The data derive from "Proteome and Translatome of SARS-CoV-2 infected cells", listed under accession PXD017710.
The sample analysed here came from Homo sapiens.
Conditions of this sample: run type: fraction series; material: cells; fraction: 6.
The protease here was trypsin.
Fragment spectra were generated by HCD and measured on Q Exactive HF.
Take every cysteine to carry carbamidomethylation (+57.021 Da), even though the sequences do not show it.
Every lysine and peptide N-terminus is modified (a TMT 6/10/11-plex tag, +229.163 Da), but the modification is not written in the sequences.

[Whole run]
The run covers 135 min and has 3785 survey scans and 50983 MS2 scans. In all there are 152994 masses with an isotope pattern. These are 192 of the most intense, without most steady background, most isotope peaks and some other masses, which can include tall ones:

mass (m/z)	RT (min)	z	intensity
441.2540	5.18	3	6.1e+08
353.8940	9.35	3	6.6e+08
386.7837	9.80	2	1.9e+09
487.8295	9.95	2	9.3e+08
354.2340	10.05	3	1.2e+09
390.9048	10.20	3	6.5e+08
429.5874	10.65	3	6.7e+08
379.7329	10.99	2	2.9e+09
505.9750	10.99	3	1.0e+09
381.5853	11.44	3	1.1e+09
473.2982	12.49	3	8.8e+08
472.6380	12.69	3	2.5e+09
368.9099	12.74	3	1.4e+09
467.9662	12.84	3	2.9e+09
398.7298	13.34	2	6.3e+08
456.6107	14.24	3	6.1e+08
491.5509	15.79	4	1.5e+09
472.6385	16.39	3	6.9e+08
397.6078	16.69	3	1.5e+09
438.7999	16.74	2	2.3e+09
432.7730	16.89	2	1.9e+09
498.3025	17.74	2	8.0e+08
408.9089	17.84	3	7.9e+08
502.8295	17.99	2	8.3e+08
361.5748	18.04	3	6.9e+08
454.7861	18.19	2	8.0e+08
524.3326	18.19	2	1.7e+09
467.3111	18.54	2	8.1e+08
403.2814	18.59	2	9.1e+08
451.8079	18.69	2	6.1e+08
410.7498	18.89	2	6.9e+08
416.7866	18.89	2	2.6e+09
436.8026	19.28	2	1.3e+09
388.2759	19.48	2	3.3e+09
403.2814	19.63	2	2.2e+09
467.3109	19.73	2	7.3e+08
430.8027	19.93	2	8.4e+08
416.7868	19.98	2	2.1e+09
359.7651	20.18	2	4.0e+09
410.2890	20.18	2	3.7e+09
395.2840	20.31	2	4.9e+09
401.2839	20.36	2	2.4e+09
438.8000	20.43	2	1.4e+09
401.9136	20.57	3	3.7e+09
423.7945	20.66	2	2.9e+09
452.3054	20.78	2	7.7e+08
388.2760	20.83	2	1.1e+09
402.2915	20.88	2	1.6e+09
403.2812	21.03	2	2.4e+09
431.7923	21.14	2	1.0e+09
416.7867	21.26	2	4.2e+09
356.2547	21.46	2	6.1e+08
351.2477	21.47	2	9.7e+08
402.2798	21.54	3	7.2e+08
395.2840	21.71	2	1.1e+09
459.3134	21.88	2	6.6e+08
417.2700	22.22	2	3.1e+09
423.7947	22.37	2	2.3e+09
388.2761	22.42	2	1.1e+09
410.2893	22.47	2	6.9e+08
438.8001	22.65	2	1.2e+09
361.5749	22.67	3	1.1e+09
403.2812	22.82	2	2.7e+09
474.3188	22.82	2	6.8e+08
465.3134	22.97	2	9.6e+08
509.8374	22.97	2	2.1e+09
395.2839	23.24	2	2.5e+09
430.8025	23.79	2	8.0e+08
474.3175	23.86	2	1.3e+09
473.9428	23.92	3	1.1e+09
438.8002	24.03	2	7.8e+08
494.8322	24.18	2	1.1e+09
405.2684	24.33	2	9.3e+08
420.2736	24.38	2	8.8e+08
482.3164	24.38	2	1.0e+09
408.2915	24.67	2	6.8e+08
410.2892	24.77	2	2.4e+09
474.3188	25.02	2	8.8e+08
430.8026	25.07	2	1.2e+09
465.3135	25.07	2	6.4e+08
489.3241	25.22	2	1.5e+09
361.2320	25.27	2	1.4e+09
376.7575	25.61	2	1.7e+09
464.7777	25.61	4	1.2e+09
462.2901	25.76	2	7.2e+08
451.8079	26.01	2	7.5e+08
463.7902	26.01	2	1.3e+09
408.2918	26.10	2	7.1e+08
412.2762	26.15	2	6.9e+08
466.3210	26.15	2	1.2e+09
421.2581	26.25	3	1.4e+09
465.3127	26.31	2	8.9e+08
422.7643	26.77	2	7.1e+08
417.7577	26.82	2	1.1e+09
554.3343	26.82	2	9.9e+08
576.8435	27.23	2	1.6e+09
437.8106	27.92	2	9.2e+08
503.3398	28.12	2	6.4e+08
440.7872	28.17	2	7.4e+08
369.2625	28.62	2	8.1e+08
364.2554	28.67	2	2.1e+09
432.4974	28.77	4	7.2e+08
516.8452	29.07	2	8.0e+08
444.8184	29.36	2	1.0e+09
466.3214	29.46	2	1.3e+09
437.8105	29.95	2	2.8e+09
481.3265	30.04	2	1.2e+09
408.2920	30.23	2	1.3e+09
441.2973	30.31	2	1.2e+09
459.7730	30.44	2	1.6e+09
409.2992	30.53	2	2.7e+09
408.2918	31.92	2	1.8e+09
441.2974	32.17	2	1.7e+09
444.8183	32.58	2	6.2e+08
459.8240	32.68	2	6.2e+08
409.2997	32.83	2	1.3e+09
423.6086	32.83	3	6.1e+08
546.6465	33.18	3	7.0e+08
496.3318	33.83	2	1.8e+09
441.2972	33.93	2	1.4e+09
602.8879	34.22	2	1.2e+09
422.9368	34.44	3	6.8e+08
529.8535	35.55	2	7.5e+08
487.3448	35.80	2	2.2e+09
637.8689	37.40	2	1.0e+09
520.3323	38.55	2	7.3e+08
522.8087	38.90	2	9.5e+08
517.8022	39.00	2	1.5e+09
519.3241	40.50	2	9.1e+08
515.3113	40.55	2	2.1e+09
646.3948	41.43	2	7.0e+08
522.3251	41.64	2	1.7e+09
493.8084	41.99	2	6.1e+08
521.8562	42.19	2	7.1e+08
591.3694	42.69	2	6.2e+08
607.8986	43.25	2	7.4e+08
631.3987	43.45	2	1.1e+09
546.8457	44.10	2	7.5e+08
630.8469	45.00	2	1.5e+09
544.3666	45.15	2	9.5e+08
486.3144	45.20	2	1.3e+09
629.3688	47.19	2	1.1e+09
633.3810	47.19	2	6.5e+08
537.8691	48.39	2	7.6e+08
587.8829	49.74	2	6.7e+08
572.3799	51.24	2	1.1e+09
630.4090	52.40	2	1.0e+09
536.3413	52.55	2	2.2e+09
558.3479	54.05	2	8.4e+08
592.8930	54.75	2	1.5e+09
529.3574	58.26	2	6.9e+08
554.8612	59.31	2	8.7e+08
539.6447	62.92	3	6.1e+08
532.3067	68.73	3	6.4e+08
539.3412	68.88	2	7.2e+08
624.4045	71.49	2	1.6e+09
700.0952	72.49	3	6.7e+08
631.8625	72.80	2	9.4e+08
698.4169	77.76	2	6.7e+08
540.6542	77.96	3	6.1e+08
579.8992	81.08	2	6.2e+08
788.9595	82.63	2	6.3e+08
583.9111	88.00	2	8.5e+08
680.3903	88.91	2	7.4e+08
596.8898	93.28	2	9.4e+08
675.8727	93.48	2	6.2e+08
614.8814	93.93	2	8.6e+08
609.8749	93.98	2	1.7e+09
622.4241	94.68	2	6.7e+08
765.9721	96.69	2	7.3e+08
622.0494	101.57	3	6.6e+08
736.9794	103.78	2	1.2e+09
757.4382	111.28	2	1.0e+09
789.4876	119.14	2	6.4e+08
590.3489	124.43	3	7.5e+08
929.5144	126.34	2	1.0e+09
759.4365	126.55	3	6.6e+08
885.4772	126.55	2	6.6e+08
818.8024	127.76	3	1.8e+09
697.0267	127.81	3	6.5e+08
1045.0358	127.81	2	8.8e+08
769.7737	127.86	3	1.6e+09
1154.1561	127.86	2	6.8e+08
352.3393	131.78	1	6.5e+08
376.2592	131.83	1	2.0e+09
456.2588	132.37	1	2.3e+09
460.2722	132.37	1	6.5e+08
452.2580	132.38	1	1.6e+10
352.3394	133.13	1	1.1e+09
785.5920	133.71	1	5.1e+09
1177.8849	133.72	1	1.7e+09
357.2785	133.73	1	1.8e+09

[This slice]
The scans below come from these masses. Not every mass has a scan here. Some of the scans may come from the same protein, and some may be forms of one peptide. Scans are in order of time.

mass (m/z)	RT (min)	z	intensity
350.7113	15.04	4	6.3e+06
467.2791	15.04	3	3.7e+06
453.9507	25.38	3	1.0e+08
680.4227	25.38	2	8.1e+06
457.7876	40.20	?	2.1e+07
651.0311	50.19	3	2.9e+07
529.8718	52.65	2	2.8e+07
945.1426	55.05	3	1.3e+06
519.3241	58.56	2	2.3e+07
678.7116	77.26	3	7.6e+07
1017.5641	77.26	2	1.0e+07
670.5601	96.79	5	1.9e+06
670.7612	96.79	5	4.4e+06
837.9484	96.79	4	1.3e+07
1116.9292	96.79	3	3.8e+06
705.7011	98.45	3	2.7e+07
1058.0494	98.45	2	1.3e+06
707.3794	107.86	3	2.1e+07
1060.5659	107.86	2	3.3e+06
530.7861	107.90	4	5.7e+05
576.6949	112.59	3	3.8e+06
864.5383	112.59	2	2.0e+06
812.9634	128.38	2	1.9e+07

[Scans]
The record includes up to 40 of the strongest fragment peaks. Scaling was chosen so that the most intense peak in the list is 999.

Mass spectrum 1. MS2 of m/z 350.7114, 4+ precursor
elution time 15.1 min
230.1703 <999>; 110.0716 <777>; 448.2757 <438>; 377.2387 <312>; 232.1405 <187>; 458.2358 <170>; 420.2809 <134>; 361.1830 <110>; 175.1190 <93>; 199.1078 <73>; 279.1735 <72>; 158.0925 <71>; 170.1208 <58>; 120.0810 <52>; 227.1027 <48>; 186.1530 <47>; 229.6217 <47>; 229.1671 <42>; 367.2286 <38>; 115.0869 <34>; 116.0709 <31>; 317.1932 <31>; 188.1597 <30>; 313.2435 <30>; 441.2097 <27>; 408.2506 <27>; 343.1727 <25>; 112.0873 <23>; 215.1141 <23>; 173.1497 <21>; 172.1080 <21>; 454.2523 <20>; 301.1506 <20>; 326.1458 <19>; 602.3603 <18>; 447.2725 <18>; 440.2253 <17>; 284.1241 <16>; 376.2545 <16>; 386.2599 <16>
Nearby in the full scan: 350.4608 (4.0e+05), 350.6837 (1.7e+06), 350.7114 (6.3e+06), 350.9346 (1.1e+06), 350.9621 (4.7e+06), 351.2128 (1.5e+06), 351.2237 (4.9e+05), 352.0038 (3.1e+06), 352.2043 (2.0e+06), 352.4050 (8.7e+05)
Proposed peptide: FAHKPEGR [0.99]
Protein: Phosphatidylinositol-3,5-bisphosphate 3-phosphatase MTMR2 (MTMR2, Q13614)
Annotation: {"y1": 175.12, "y2": 232.14, "y3": 361.18, "y4": 458.24, "y4^2": 229.62, "y5^2": 408.25, "b1": 377.24, "b2": 448.28, "y1-NH3": 158.09, "y2-NH3": 215.11, "y3-H2O": 343.17, "y4-H2O": 440.23, "y4-NH3": 441.21, "a2": 420.28, "internal PE-CO": 199.11, "internal PE": 227.10, "internal PEG": 284.12, "imm. H": 110.07, "imm. R-NH3": 112.09, "imm. F": 120.08, "whole tag": 230.17}

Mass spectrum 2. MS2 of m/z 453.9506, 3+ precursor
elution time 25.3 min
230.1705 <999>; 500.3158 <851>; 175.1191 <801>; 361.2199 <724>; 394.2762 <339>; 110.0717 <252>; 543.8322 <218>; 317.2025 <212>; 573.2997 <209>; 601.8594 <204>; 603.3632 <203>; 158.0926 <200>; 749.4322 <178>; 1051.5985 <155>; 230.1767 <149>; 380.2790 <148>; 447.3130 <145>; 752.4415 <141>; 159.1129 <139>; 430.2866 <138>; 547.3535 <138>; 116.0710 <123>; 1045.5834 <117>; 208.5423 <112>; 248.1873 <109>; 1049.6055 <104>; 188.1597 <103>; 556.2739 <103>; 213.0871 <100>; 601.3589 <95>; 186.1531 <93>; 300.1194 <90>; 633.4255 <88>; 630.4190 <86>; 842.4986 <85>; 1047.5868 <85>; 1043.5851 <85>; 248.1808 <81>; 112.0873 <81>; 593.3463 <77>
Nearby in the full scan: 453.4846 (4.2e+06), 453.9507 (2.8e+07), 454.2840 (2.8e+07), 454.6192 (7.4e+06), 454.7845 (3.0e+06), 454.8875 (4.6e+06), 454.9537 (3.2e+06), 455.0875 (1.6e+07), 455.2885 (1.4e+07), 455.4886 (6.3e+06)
Proposed peptide: SLKPDSVR [0.99]
Protein: Aflatoxin B1 aldehyde reductase member 2 (AKR7A2, O43488) (or a close relative)
Annotation: {"y1": 175.12, "y3": 361.22, "y5": 573.30, "b1": 317.20, "b2": 430.29, "b3^2": 394.28, "b5^2": 500.32, "b6^2": 543.83, "y1-NH3": 158.09, "y5-NH3": 556.27, "internal PD": 213.09, "internal PDS": 300.12, "imm. R-NH3": 112.09, "whole tag": 230.17}

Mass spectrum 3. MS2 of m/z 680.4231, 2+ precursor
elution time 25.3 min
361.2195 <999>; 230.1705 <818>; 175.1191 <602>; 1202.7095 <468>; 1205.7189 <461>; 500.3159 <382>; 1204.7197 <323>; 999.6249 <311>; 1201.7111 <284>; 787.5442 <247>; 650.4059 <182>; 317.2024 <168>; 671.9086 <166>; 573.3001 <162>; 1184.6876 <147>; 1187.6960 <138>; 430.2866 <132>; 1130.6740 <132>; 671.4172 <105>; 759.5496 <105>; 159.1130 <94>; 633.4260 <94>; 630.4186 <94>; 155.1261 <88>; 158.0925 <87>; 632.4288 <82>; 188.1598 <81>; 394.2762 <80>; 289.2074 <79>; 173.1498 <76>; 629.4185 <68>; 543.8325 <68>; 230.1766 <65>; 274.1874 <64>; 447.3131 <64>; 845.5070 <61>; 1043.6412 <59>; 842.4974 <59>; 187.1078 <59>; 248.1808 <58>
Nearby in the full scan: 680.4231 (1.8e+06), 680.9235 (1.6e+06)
Same neutral mass as scan 2, in a different charge state and at about the same time. Shared peaks include that scan's b1, b2, b5^2, b6^2, y1, y3 and y5.
Proposed peptide: SLKPDSVR [0.99]
Protein: Aflatoxin B1 aldehyde reductase member 2 (AKR7A2, O43488) (or a close relative)
Annotation: {"y1": 175.12, "y2": 274.19, "y3": 361.22, "y5": 573.30, "y7": 1043.64, "b1": 317.20, "b2": 430.29, "b3": 787.54, "b5": 999.62, "b5^2": 500.32, "b6^2": 543.83, "y1-NH3": 158.09, "a1": 289.21, "a3": 759.55, "prec-H2O^2": 671.42, "prec-NH3^2": 671.91, "internal SV-CO": 159.11, "internal SV": 187.11, "whole tag": 230.17}

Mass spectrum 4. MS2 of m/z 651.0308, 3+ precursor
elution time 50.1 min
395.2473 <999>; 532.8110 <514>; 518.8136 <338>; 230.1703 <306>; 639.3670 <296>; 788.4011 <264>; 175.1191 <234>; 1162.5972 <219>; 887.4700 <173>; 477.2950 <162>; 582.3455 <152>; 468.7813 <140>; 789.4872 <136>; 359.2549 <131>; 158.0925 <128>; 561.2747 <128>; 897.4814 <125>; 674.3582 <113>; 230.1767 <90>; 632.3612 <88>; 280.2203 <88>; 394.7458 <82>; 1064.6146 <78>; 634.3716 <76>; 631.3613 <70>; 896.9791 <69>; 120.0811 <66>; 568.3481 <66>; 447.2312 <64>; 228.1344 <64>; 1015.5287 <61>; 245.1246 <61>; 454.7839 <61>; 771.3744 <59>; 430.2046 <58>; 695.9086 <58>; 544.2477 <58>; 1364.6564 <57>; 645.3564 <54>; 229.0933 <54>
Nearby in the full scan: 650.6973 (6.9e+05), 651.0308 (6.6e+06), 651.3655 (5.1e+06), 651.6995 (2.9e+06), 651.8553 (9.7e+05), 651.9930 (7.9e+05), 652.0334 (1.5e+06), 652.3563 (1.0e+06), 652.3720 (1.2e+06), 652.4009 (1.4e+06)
Proposed peptide: KSDFQVNLNNASR [0.99]
Protein: Catenin delta-1 (CTNND1, O60716)
Annotation: {"y1": 175.12, "y4": 447.23, "y5": 561.27, "y6": 674.36, "y7": 788.40, "y8": 887.47, "y9": 1015.53, "y10": 1162.60, "y12": 1364.66, "b3": 789.49, "b3^2": 395.25, "b4^2": 468.78, "b5": 1064.61, "b5^2": 532.81, "b6^2": 582.35, "b7^2": 639.37, "b8^2": 695.91, "y1-NH3": 158.09, "y2-NH3": 245.12, "y4-NH3": 430.20, "y5-NH3": 544.25, "y7-NH3": 771.37, "prec-NH3^3": 645.36, "internal QV": 228.13, "internal NN": 229.09, "imm. F": 120.08, "whole tag": 230.17}

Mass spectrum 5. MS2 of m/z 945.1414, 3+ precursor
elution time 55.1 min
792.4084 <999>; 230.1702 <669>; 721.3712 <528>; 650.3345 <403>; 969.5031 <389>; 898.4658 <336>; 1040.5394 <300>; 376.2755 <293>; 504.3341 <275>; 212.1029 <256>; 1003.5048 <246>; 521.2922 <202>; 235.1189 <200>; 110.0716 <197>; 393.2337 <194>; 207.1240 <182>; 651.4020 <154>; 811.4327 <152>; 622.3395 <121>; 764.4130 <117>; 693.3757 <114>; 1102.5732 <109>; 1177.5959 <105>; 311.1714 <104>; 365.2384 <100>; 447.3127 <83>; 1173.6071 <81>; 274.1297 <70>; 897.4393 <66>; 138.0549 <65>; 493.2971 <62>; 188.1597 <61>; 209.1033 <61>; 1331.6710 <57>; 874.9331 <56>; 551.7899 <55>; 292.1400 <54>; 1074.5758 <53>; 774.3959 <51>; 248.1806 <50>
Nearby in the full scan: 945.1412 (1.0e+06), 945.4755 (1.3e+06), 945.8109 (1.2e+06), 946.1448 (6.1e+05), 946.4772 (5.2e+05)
Proposed peptide: YQEAAPNVANNTGPHAASCFGAK [0.99]
Protein: Catenin delta-1 (CTNND1, O60716)
Annotation: {"y1": 376.28, "y2": 447.31, "y3": 504.33, "y4": 651.40, "y5": 811.43, "y6": 898.47, "y7": 969.50, "y8": 1040.54, "y9": 1177.60, "y11": 1331.67, "b1": 393.23, "b2": 521.29, "b3": 650.33, "b4": 721.37, "b5": 792.41, "b7": 1003.50, "b8": 1102.57, "b9": 1173.61, "b15^2": 897.44, "b5-H2O": 774.40, "a1": 365.24, "a2": 493.30, "a3": 622.34, "a4": 693.38, "a5": 764.41, "a8": 1074.58, "internal PH-CO": 207.12, "internal HA": 209.10, "internal PN": 212.10, "internal PH": 235.12, "internal GPH": 292.14, "internal PNV": 311.17, "imm. H": 110.07, "whole tag": 230.17}

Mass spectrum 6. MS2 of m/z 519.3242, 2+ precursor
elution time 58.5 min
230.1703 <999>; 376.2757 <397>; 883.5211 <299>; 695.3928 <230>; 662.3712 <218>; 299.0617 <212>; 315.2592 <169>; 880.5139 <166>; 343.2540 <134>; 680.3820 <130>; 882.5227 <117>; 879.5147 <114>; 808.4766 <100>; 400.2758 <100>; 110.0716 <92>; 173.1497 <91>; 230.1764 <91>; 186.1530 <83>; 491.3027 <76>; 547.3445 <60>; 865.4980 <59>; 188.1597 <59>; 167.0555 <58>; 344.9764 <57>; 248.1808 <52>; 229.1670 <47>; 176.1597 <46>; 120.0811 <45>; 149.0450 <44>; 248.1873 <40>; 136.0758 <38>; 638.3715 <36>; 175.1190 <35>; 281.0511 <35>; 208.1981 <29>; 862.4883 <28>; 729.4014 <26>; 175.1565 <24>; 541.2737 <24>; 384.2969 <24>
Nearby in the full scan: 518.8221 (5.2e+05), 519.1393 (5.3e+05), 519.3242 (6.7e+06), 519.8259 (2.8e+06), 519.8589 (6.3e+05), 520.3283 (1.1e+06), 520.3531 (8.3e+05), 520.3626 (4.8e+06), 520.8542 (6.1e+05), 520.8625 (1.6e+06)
Proposed peptide: none found

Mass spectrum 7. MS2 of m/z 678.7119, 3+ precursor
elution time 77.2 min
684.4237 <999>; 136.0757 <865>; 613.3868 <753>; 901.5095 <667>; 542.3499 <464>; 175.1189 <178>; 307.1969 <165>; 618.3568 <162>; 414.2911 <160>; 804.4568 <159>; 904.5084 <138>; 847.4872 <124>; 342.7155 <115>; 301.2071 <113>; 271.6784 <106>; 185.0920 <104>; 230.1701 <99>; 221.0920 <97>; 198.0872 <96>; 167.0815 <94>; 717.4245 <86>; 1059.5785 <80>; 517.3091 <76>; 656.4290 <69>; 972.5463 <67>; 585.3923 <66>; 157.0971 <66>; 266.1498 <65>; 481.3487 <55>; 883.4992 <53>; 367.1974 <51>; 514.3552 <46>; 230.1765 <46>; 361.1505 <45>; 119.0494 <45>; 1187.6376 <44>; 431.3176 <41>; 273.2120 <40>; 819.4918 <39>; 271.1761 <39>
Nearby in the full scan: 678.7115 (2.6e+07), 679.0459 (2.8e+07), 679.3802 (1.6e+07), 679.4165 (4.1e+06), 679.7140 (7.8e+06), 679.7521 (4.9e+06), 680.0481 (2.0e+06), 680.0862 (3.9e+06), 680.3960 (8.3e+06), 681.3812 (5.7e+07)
Proposed peptide: ALQAAYGASAPSVTSAALR [0.99]
Protein: Aflatoxin B1 aldehyde reductase member 2 (AKR7A2, O43488)
Annotation: {"y1": 175.12, "y5": 517.31, "y6": 618.36, "y7": 717.42, "y8": 804.46, "y9": 901.51, "y10": 972.55, "y11": 1059.58, "y13": 1187.64, "b1": 301.21, "b2": 414.29, "b3": 542.35, "b4": 613.39, "b5": 684.42, "b6": 847.49, "b7": 904.51, "y2-NH3": 271.18, "y9-H2O": 883.50, "a1": 273.21, "a3": 514.36, "a4": 585.39, "a5": 656.43, "a6": 819.49, "internal PS-CO": 157.10, "internal PS-H2O": 167.08, "internal PS": 185.09, "internal YG": 221.09, "imm. Y": 136.08, "whole tag": 230.17}

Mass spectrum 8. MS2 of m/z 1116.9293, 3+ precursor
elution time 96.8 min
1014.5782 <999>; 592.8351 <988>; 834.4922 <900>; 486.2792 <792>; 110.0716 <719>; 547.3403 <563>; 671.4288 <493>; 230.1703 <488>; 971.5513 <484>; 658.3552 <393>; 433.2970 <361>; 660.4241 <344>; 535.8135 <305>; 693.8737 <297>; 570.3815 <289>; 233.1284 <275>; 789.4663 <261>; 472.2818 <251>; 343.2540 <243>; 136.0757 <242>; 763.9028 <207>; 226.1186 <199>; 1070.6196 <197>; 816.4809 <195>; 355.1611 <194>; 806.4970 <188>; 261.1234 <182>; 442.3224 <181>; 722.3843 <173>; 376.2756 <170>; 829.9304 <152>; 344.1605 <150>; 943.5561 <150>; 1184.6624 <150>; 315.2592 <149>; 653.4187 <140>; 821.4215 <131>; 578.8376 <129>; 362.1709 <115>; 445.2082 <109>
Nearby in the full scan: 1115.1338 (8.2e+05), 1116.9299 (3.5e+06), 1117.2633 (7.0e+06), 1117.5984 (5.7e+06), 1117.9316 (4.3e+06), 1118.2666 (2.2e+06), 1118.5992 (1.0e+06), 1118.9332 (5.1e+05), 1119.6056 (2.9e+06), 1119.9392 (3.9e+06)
Proposed peptide: IVQTYHVNMAGTNPYTTITPQEINGK [0.99]
Protein: Alpha-actinin-1 (ACTN1, P12814)
Annotation: {"y1": 376.28, "y2": 433.30, "y3": 547.34, "y4": 660.42, "y5": 789.47, "y7": 1014.58, "b1": 343.25, "b2": 442.32, "b3": 570.38, "b4": 671.43, "b5": 834.49, "b6": 971.55, "b6^2": 486.28, "b7": 1070.62, "b7^2": 535.81, "b8": 1184.66, "b8^2": 592.84, "b9^2": 658.36, "b10^2": 693.87, "b11^2": 722.38, "b13^2": 829.93, "b4-H2O": 653.42, "b5-H2O": 816.48, "b12-H2O^2": 763.90, "b13-NH3^2": 821.42, "a1": 315.26, "a5": 806.50, "a6": 943.56, "internal PQ": 226.12, "internal PY-CO": 233.13, "internal PY": 261.12, "internal PYT-H2O": 344.16, "internal PQE": 355.16, "internal PYT": 362.17, "imm. H": 110.07, "imm. Y": 136.08, "whole tag": 230.17}

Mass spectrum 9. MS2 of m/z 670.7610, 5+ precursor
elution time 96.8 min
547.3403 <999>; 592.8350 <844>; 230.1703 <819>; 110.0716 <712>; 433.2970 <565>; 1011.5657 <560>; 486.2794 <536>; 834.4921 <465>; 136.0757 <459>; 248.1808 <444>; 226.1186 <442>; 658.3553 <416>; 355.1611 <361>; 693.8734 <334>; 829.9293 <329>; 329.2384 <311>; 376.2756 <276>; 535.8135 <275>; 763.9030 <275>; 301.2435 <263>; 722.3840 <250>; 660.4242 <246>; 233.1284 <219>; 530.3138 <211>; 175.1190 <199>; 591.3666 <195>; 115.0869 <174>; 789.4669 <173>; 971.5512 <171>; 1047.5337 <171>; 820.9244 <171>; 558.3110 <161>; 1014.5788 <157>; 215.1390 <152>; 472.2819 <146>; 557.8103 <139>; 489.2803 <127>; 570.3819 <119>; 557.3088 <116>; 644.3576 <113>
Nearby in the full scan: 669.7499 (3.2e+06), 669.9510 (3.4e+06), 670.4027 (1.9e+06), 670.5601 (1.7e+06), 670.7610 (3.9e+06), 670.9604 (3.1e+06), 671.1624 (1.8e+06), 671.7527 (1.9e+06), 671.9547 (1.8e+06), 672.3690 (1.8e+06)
Proposed peptide: IVQTYHVNMAGTNPYTTITPQEINGK as its M+1 isotope [0.98]
Protein: Alpha-actinin-1 (ACTN1, P12814)
Annotation: {"y1": 376.28, "y2": 433.30, "y3": 547.34, "y4": 660.42, "y5": 789.47, "y7": 1014.58, "y8^2": 558.31, "b3": 570.38, "b5": 834.49, "b6": 971.55, "b6^2": 486.28, "b7^2": 535.81, "b8^2": 592.84, "b9^2": 658.36, "b10^2": 693.87, "b11^2": 722.38, "b13^2": 829.93, "y3-NH3": 530.31, "b12-H2O^2": 763.90, "b13-H2O^2": 820.92, "internal TI": 215.14, "internal PQ": 226.12, "internal PQE": 355.16, "imm. H": 110.07, "imm. Y": 136.08, "whole tag": 230.17}

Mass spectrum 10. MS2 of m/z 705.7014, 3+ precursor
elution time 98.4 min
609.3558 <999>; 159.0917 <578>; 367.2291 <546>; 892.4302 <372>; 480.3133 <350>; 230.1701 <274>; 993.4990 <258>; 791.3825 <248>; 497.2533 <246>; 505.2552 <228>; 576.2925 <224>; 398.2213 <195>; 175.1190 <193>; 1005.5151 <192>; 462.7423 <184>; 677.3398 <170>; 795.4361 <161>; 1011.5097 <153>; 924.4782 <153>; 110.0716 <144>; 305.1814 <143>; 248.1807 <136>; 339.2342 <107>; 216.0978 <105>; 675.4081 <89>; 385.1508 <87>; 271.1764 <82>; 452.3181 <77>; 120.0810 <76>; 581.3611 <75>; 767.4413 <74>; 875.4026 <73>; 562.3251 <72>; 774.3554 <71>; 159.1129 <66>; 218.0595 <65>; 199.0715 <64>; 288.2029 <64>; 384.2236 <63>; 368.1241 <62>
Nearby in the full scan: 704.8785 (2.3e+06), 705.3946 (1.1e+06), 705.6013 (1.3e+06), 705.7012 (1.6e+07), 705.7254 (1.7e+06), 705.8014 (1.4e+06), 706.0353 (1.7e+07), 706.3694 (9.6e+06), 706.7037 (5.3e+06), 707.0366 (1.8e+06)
Proposed peptide: HIEWESVLTNTAGCLR [0.99]
Protein: Catenin delta-1 (CTNND1, O60716)
Annotation: {"y1": 175.12, "y2": 288.20, "y4": 505.26, "y5": 576.29, "y6": 677.34, "y7": 791.38, "y8": 892.43, "y9": 1005.52, "b1": 367.23, "b2": 480.31, "b3": 609.36, "b3^2": 305.18, "b4": 795.44, "b4^2": 398.22, "b5": 924.48, "b5^2": 462.74, "b6": 1011.51, "y2-NH3": 271.18, "y7-NH3": 774.36, "y8-NH3": 875.40, "b6-H2O": 993.50, "b6-H2O^2": 497.25, "a1": 339.23, "a2": 452.32, "a3": 581.36, "a4": 767.44, "internal TN": 216.10, "internal GC": 218.06, "imm. H": 110.07, "imm. W": 159.09, "whole tag": 230.17}

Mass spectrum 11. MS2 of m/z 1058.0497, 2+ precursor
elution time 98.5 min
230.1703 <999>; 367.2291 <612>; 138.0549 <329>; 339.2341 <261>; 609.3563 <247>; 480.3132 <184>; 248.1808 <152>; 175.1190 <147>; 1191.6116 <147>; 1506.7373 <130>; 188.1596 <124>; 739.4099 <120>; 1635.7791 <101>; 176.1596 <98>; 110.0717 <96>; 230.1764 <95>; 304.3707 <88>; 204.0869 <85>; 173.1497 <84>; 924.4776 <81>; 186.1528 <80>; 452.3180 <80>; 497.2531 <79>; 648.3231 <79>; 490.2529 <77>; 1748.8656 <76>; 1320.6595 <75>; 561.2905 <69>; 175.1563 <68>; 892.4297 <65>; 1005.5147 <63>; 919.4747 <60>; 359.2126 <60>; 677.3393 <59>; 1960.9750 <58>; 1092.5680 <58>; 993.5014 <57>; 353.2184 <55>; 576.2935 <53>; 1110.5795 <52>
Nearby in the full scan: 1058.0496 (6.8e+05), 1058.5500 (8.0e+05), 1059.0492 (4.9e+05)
Same neutral mass as scan 10, in a different charge state and at about the same time. Recurring here: scan 10's b2, b3, b5, y1, y5, y6, y8 and y9.
Proposed peptide: HIEWESVLTNTAGCLR [0.99]
Protein: Catenin delta-1 (CTNND1, O60716)
Annotation: {"y1": 175.12, "y5": 576.29, "y6": 677.34, "y8": 892.43, "y9": 1005.51, "y11": 1191.61, "y12": 1320.66, "y13": 1506.74, "y14": 1635.78, "y15": 1748.87, "b1": 367.23, "b2": 480.31, "b3": 609.36, "b5": 924.48, "b7": 1110.58, "b6-H2O": 993.50, "b7-H2O": 1092.57, "a1": 339.23, "a2": 452.32, "imm. H": 110.07, "whole tag": 230.17}

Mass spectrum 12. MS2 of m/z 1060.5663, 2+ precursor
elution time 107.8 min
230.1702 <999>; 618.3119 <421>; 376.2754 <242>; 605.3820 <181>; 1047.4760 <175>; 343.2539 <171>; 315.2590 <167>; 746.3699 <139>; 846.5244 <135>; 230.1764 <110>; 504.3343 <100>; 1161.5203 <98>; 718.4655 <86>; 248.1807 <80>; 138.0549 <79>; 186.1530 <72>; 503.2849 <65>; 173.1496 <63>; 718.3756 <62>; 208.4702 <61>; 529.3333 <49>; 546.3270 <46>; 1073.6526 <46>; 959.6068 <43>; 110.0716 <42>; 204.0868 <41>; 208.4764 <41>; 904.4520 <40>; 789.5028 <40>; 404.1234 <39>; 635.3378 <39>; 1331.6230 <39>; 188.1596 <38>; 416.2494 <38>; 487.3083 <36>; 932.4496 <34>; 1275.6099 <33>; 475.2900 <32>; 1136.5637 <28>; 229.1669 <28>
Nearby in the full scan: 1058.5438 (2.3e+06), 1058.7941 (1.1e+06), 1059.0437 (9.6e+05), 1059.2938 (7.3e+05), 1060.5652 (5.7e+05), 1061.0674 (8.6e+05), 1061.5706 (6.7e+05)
Proposed peptide: ICDQWDNLGALTQK [0.99]
Protein: Alpha-actinin-1 (ACTN1, P12814)
Annotation: {"y1": 376.28, "y2": 504.33, "y3": 605.38, "y4": 718.47, "y5": 789.50, "y6": 846.52, "y7": 959.61, "y8": 1073.65, "b1": 343.25, "b2": 503.28, "b3": 618.31, "b4": 746.37, "b5": 932.45, "b6": 1047.48, "b7": 1161.52, "b9": 1331.62, "y2-NH3": 487.31, "a1": 315.26, "a2": 475.29, "a4": 718.38, "a5": 904.45, "internal CDQ": 404.12, "whole tag": 230.17}

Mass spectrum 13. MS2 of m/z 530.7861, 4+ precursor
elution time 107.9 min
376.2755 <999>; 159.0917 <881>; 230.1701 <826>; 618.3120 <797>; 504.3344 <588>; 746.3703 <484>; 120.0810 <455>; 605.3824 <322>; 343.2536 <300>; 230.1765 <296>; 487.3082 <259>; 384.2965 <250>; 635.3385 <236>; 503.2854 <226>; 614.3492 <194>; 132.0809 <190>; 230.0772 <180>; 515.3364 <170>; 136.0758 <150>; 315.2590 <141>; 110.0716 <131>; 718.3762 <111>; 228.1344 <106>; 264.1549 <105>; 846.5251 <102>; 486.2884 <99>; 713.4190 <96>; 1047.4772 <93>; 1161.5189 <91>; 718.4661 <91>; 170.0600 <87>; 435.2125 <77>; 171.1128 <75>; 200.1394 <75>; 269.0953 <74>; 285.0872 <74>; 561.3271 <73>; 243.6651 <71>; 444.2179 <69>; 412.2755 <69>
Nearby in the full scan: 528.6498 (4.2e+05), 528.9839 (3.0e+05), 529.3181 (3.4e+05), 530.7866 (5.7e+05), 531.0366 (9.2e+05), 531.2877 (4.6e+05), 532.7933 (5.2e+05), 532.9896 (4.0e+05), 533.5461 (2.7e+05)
Same neutral mass as scan 12, at another charge and at about the same time. The peaks in common include scan 12's b4, b6, b7, y1, y2, y3, y4 and y6.
Proposed peptide: ICDQWDNLGALTQK [0.99]
Protein: Alpha-actinin-1 (ACTN1, P12814)
Annotation: {"y1": 376.28, "y2": 504.33, "y3": 605.38, "y4": 718.47, "y6": 846.53, "b1": 343.25, "b2": 503.29, "b3": 618.31, "b4": 746.37, "b6": 1047.48, "b7": 1161.52, "y2-NH3": 487.31, "a1": 315.26, "a4": 718.38, "internal LG": 171.11, "internal NL-CO": 200.14, "internal NL": 228.13, "internal DN": 230.08, "imm. W": 159.09, "whole tag": 230.17}

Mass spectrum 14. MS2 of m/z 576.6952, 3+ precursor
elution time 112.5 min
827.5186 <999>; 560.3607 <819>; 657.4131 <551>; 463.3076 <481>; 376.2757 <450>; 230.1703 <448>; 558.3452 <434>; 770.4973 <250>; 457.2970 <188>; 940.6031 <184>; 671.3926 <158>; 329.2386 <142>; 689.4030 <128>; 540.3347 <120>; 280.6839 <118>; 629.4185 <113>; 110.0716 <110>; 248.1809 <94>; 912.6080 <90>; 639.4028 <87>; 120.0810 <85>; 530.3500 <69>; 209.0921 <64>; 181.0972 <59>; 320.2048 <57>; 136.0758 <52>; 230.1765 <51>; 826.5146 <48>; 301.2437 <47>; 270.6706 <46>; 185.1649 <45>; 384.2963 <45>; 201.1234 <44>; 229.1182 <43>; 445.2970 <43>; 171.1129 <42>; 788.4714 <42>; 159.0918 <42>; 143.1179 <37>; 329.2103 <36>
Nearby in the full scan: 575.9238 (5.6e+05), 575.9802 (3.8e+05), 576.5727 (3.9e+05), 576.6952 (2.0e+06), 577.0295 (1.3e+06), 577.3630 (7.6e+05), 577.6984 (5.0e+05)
Proposed peptide: VQTVLGLVEPSK [0.99]
Protein: N-acetyltaurine hydrolase (PTER, Q96BW5)
Annotation: {"y1": 376.28, "y2": 463.31, "y3": 560.36, "y3^2": 280.68, "y4": 689.40, "y5": 788.47, "b1": 329.24, "b2": 457.30, "b3": 558.35, "b4": 657.41, "b5": 770.50, "b6": 827.52, "b7": 940.60, "y2-H2O": 445.30, "y4-H2O": 671.39, "b3-H2O": 540.33, "b4-H2O": 639.40, "a1": 301.24, "a3": 530.35, "a4": 629.42, "a7": 912.61, "internal LG-CO": 143.12, "internal LG": 171.11, "internal TV": 201.12, "internal VE": 229.12, "whole tag": 230.17}

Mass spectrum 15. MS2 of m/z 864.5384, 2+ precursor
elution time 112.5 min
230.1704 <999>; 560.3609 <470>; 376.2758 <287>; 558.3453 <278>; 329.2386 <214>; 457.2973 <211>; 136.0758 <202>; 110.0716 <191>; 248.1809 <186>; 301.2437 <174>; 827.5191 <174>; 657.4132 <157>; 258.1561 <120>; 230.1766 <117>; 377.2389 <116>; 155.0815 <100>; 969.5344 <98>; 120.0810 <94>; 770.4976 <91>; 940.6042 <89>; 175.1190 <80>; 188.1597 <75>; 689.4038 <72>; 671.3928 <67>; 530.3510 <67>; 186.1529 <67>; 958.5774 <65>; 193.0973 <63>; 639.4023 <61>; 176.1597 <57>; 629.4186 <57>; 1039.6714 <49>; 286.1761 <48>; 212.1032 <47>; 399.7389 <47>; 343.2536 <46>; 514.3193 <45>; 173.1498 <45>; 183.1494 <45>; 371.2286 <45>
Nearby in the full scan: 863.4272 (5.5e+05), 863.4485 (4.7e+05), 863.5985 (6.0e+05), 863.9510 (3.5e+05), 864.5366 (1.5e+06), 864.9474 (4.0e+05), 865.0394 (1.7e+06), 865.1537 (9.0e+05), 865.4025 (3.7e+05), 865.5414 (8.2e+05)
The same neutral mass as scan 14, in a different charge state and at about the same time. Recurring here: scan 14's b3, b4, b5, b6, b7, y1, y3 and y4.
Proposed peptide: VQTVLGLVEPSK [0.99]
Protein: N-acetyltaurine hydrolase (PTER, Q96BW5)
Annotation: {"y1": 376.28, "y3": 560.36, "y4": 689.40, "y7": 958.58, "b1": 329.24, "b2": 457.30, "b3": 558.35, "b4": 657.41, "b5": 770.50, "b6": 827.52, "b7": 940.60, "b8": 1039.67, "y4-H2O": 671.39, "b4-H2O": 639.40, "a1": 301.24, "a3": 530.35, "a4": 629.42, "internal TVLG": 371.23, "whole tag": 230.17}

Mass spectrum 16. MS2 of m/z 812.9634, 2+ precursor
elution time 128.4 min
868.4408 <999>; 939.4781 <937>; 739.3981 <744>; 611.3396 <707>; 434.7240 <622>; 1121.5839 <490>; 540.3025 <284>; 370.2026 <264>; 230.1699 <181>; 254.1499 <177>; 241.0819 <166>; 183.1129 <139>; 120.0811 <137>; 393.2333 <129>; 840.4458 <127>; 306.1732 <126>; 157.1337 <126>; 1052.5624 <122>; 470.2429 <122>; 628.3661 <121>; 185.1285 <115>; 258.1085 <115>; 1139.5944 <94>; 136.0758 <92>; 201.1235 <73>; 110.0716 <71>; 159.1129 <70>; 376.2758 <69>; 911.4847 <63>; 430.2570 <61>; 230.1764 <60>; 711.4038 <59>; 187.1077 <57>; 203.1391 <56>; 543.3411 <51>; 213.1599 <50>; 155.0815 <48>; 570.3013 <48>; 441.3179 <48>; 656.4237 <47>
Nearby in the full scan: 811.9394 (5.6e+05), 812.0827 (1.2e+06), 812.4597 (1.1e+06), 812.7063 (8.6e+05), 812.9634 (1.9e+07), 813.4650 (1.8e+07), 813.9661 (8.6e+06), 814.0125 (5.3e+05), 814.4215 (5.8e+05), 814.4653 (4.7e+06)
Proposed peptide: YFAQEAISVLALA [0.99]
Protein: Serine/threonine-protein phosphatase 2A 65 kDa regulatory subunit A beta isoform (PPP2R1B, P30154)
Annotation: {"y2": 203.14, "b1": 393.23, "b2": 540.30, "b3": 611.34, "b4": 739.40, "b5": 868.44, "b6": 939.48, "b7": 1052.56, "b8": 1139.59, "y2-H2O": 185.13, "b8-H2O": 1121.58, "a4": 711.40, "a5": 840.45, "a6": 911.48, "internal SV-CO": 159.11, "internal IS-H2O": 183.11, "internal SV": 187.11, "internal IS": 201.12, "internal VL": 213.16, "internal QE": 258.11, "imm. F": 120.08, "imm. Y": 136.08, "whole tag": 230.17}

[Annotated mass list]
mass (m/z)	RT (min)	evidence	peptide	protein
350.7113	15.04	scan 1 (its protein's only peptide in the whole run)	FAHKPEGR	MTMR2 (rests on one peptide)
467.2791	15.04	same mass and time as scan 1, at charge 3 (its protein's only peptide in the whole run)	FAHKPEGR	MTMR2 (rests on one peptide)
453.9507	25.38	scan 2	SLKPDSVR	AKR7A2 (or a close relative)
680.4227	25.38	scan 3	SLKPDSVR	AKR7A2 (or a close relative)
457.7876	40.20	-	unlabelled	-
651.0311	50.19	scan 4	KSDFQVNLNNASR	CTNND1
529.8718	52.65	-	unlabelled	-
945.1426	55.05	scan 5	YQEAAPNVANNTGPHAASCFGAK	CTNND1
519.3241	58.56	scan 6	unlabelled	-
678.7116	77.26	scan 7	ALQAAYGASAPSVTSAALR	AKR7A2
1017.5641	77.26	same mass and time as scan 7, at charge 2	ALQAAYGASAPSVTSAALR	AKR7A2
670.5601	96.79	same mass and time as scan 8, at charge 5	IVQTYHVNMAGTNPYTTITPQEINGK	ACTN1
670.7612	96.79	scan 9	IVQTYHVNMAGTNPYTTITPQEINGK as its M+1 isotope	ACTN1
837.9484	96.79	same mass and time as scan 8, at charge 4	IVQTYHVNMAGTNPYTTITPQEINGK	ACTN1
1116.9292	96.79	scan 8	IVQTYHVNMAGTNPYTTITPQEINGK	ACTN1
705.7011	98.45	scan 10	HIEWESVLTNTAGCLR	CTNND1
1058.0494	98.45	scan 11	HIEWESVLTNTAGCLR	CTNND1
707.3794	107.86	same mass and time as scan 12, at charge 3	ICDQWDNLGALTQK	ACTN1
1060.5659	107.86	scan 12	ICDQWDNLGALTQK	ACTN1
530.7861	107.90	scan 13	ICDQWDNLGALTQK	ACTN1
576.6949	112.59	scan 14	VQTVLGLVEPSK	PTER
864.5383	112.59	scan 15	VQTVLGLVEPSK	PTER
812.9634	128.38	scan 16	YFAQEAISVLALA	PPP2R1B

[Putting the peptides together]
- Scans 2, 3 and 7: 2 peptides of Aflatoxin B1 aldehyde reductase member 2 (AKR7A2, O43488). These scans cover residues 113-120 and 279-297 of its 359 residues. 1 of the peptides could also come from a close relative.
- Scans 4, 5, 10 and 11: 3 peptides of Catenin delta-1 (CTNND1, O60716). These scans cover residues 520-535, 600-622 and 846-858 of its 968 residues.
- Scans 8, 9, 12 and 13: 2 peptides of Alpha-actinin-1 (ACTN1, P12814). These scans cover residues 479-492 and 578-603 of its 892 residues.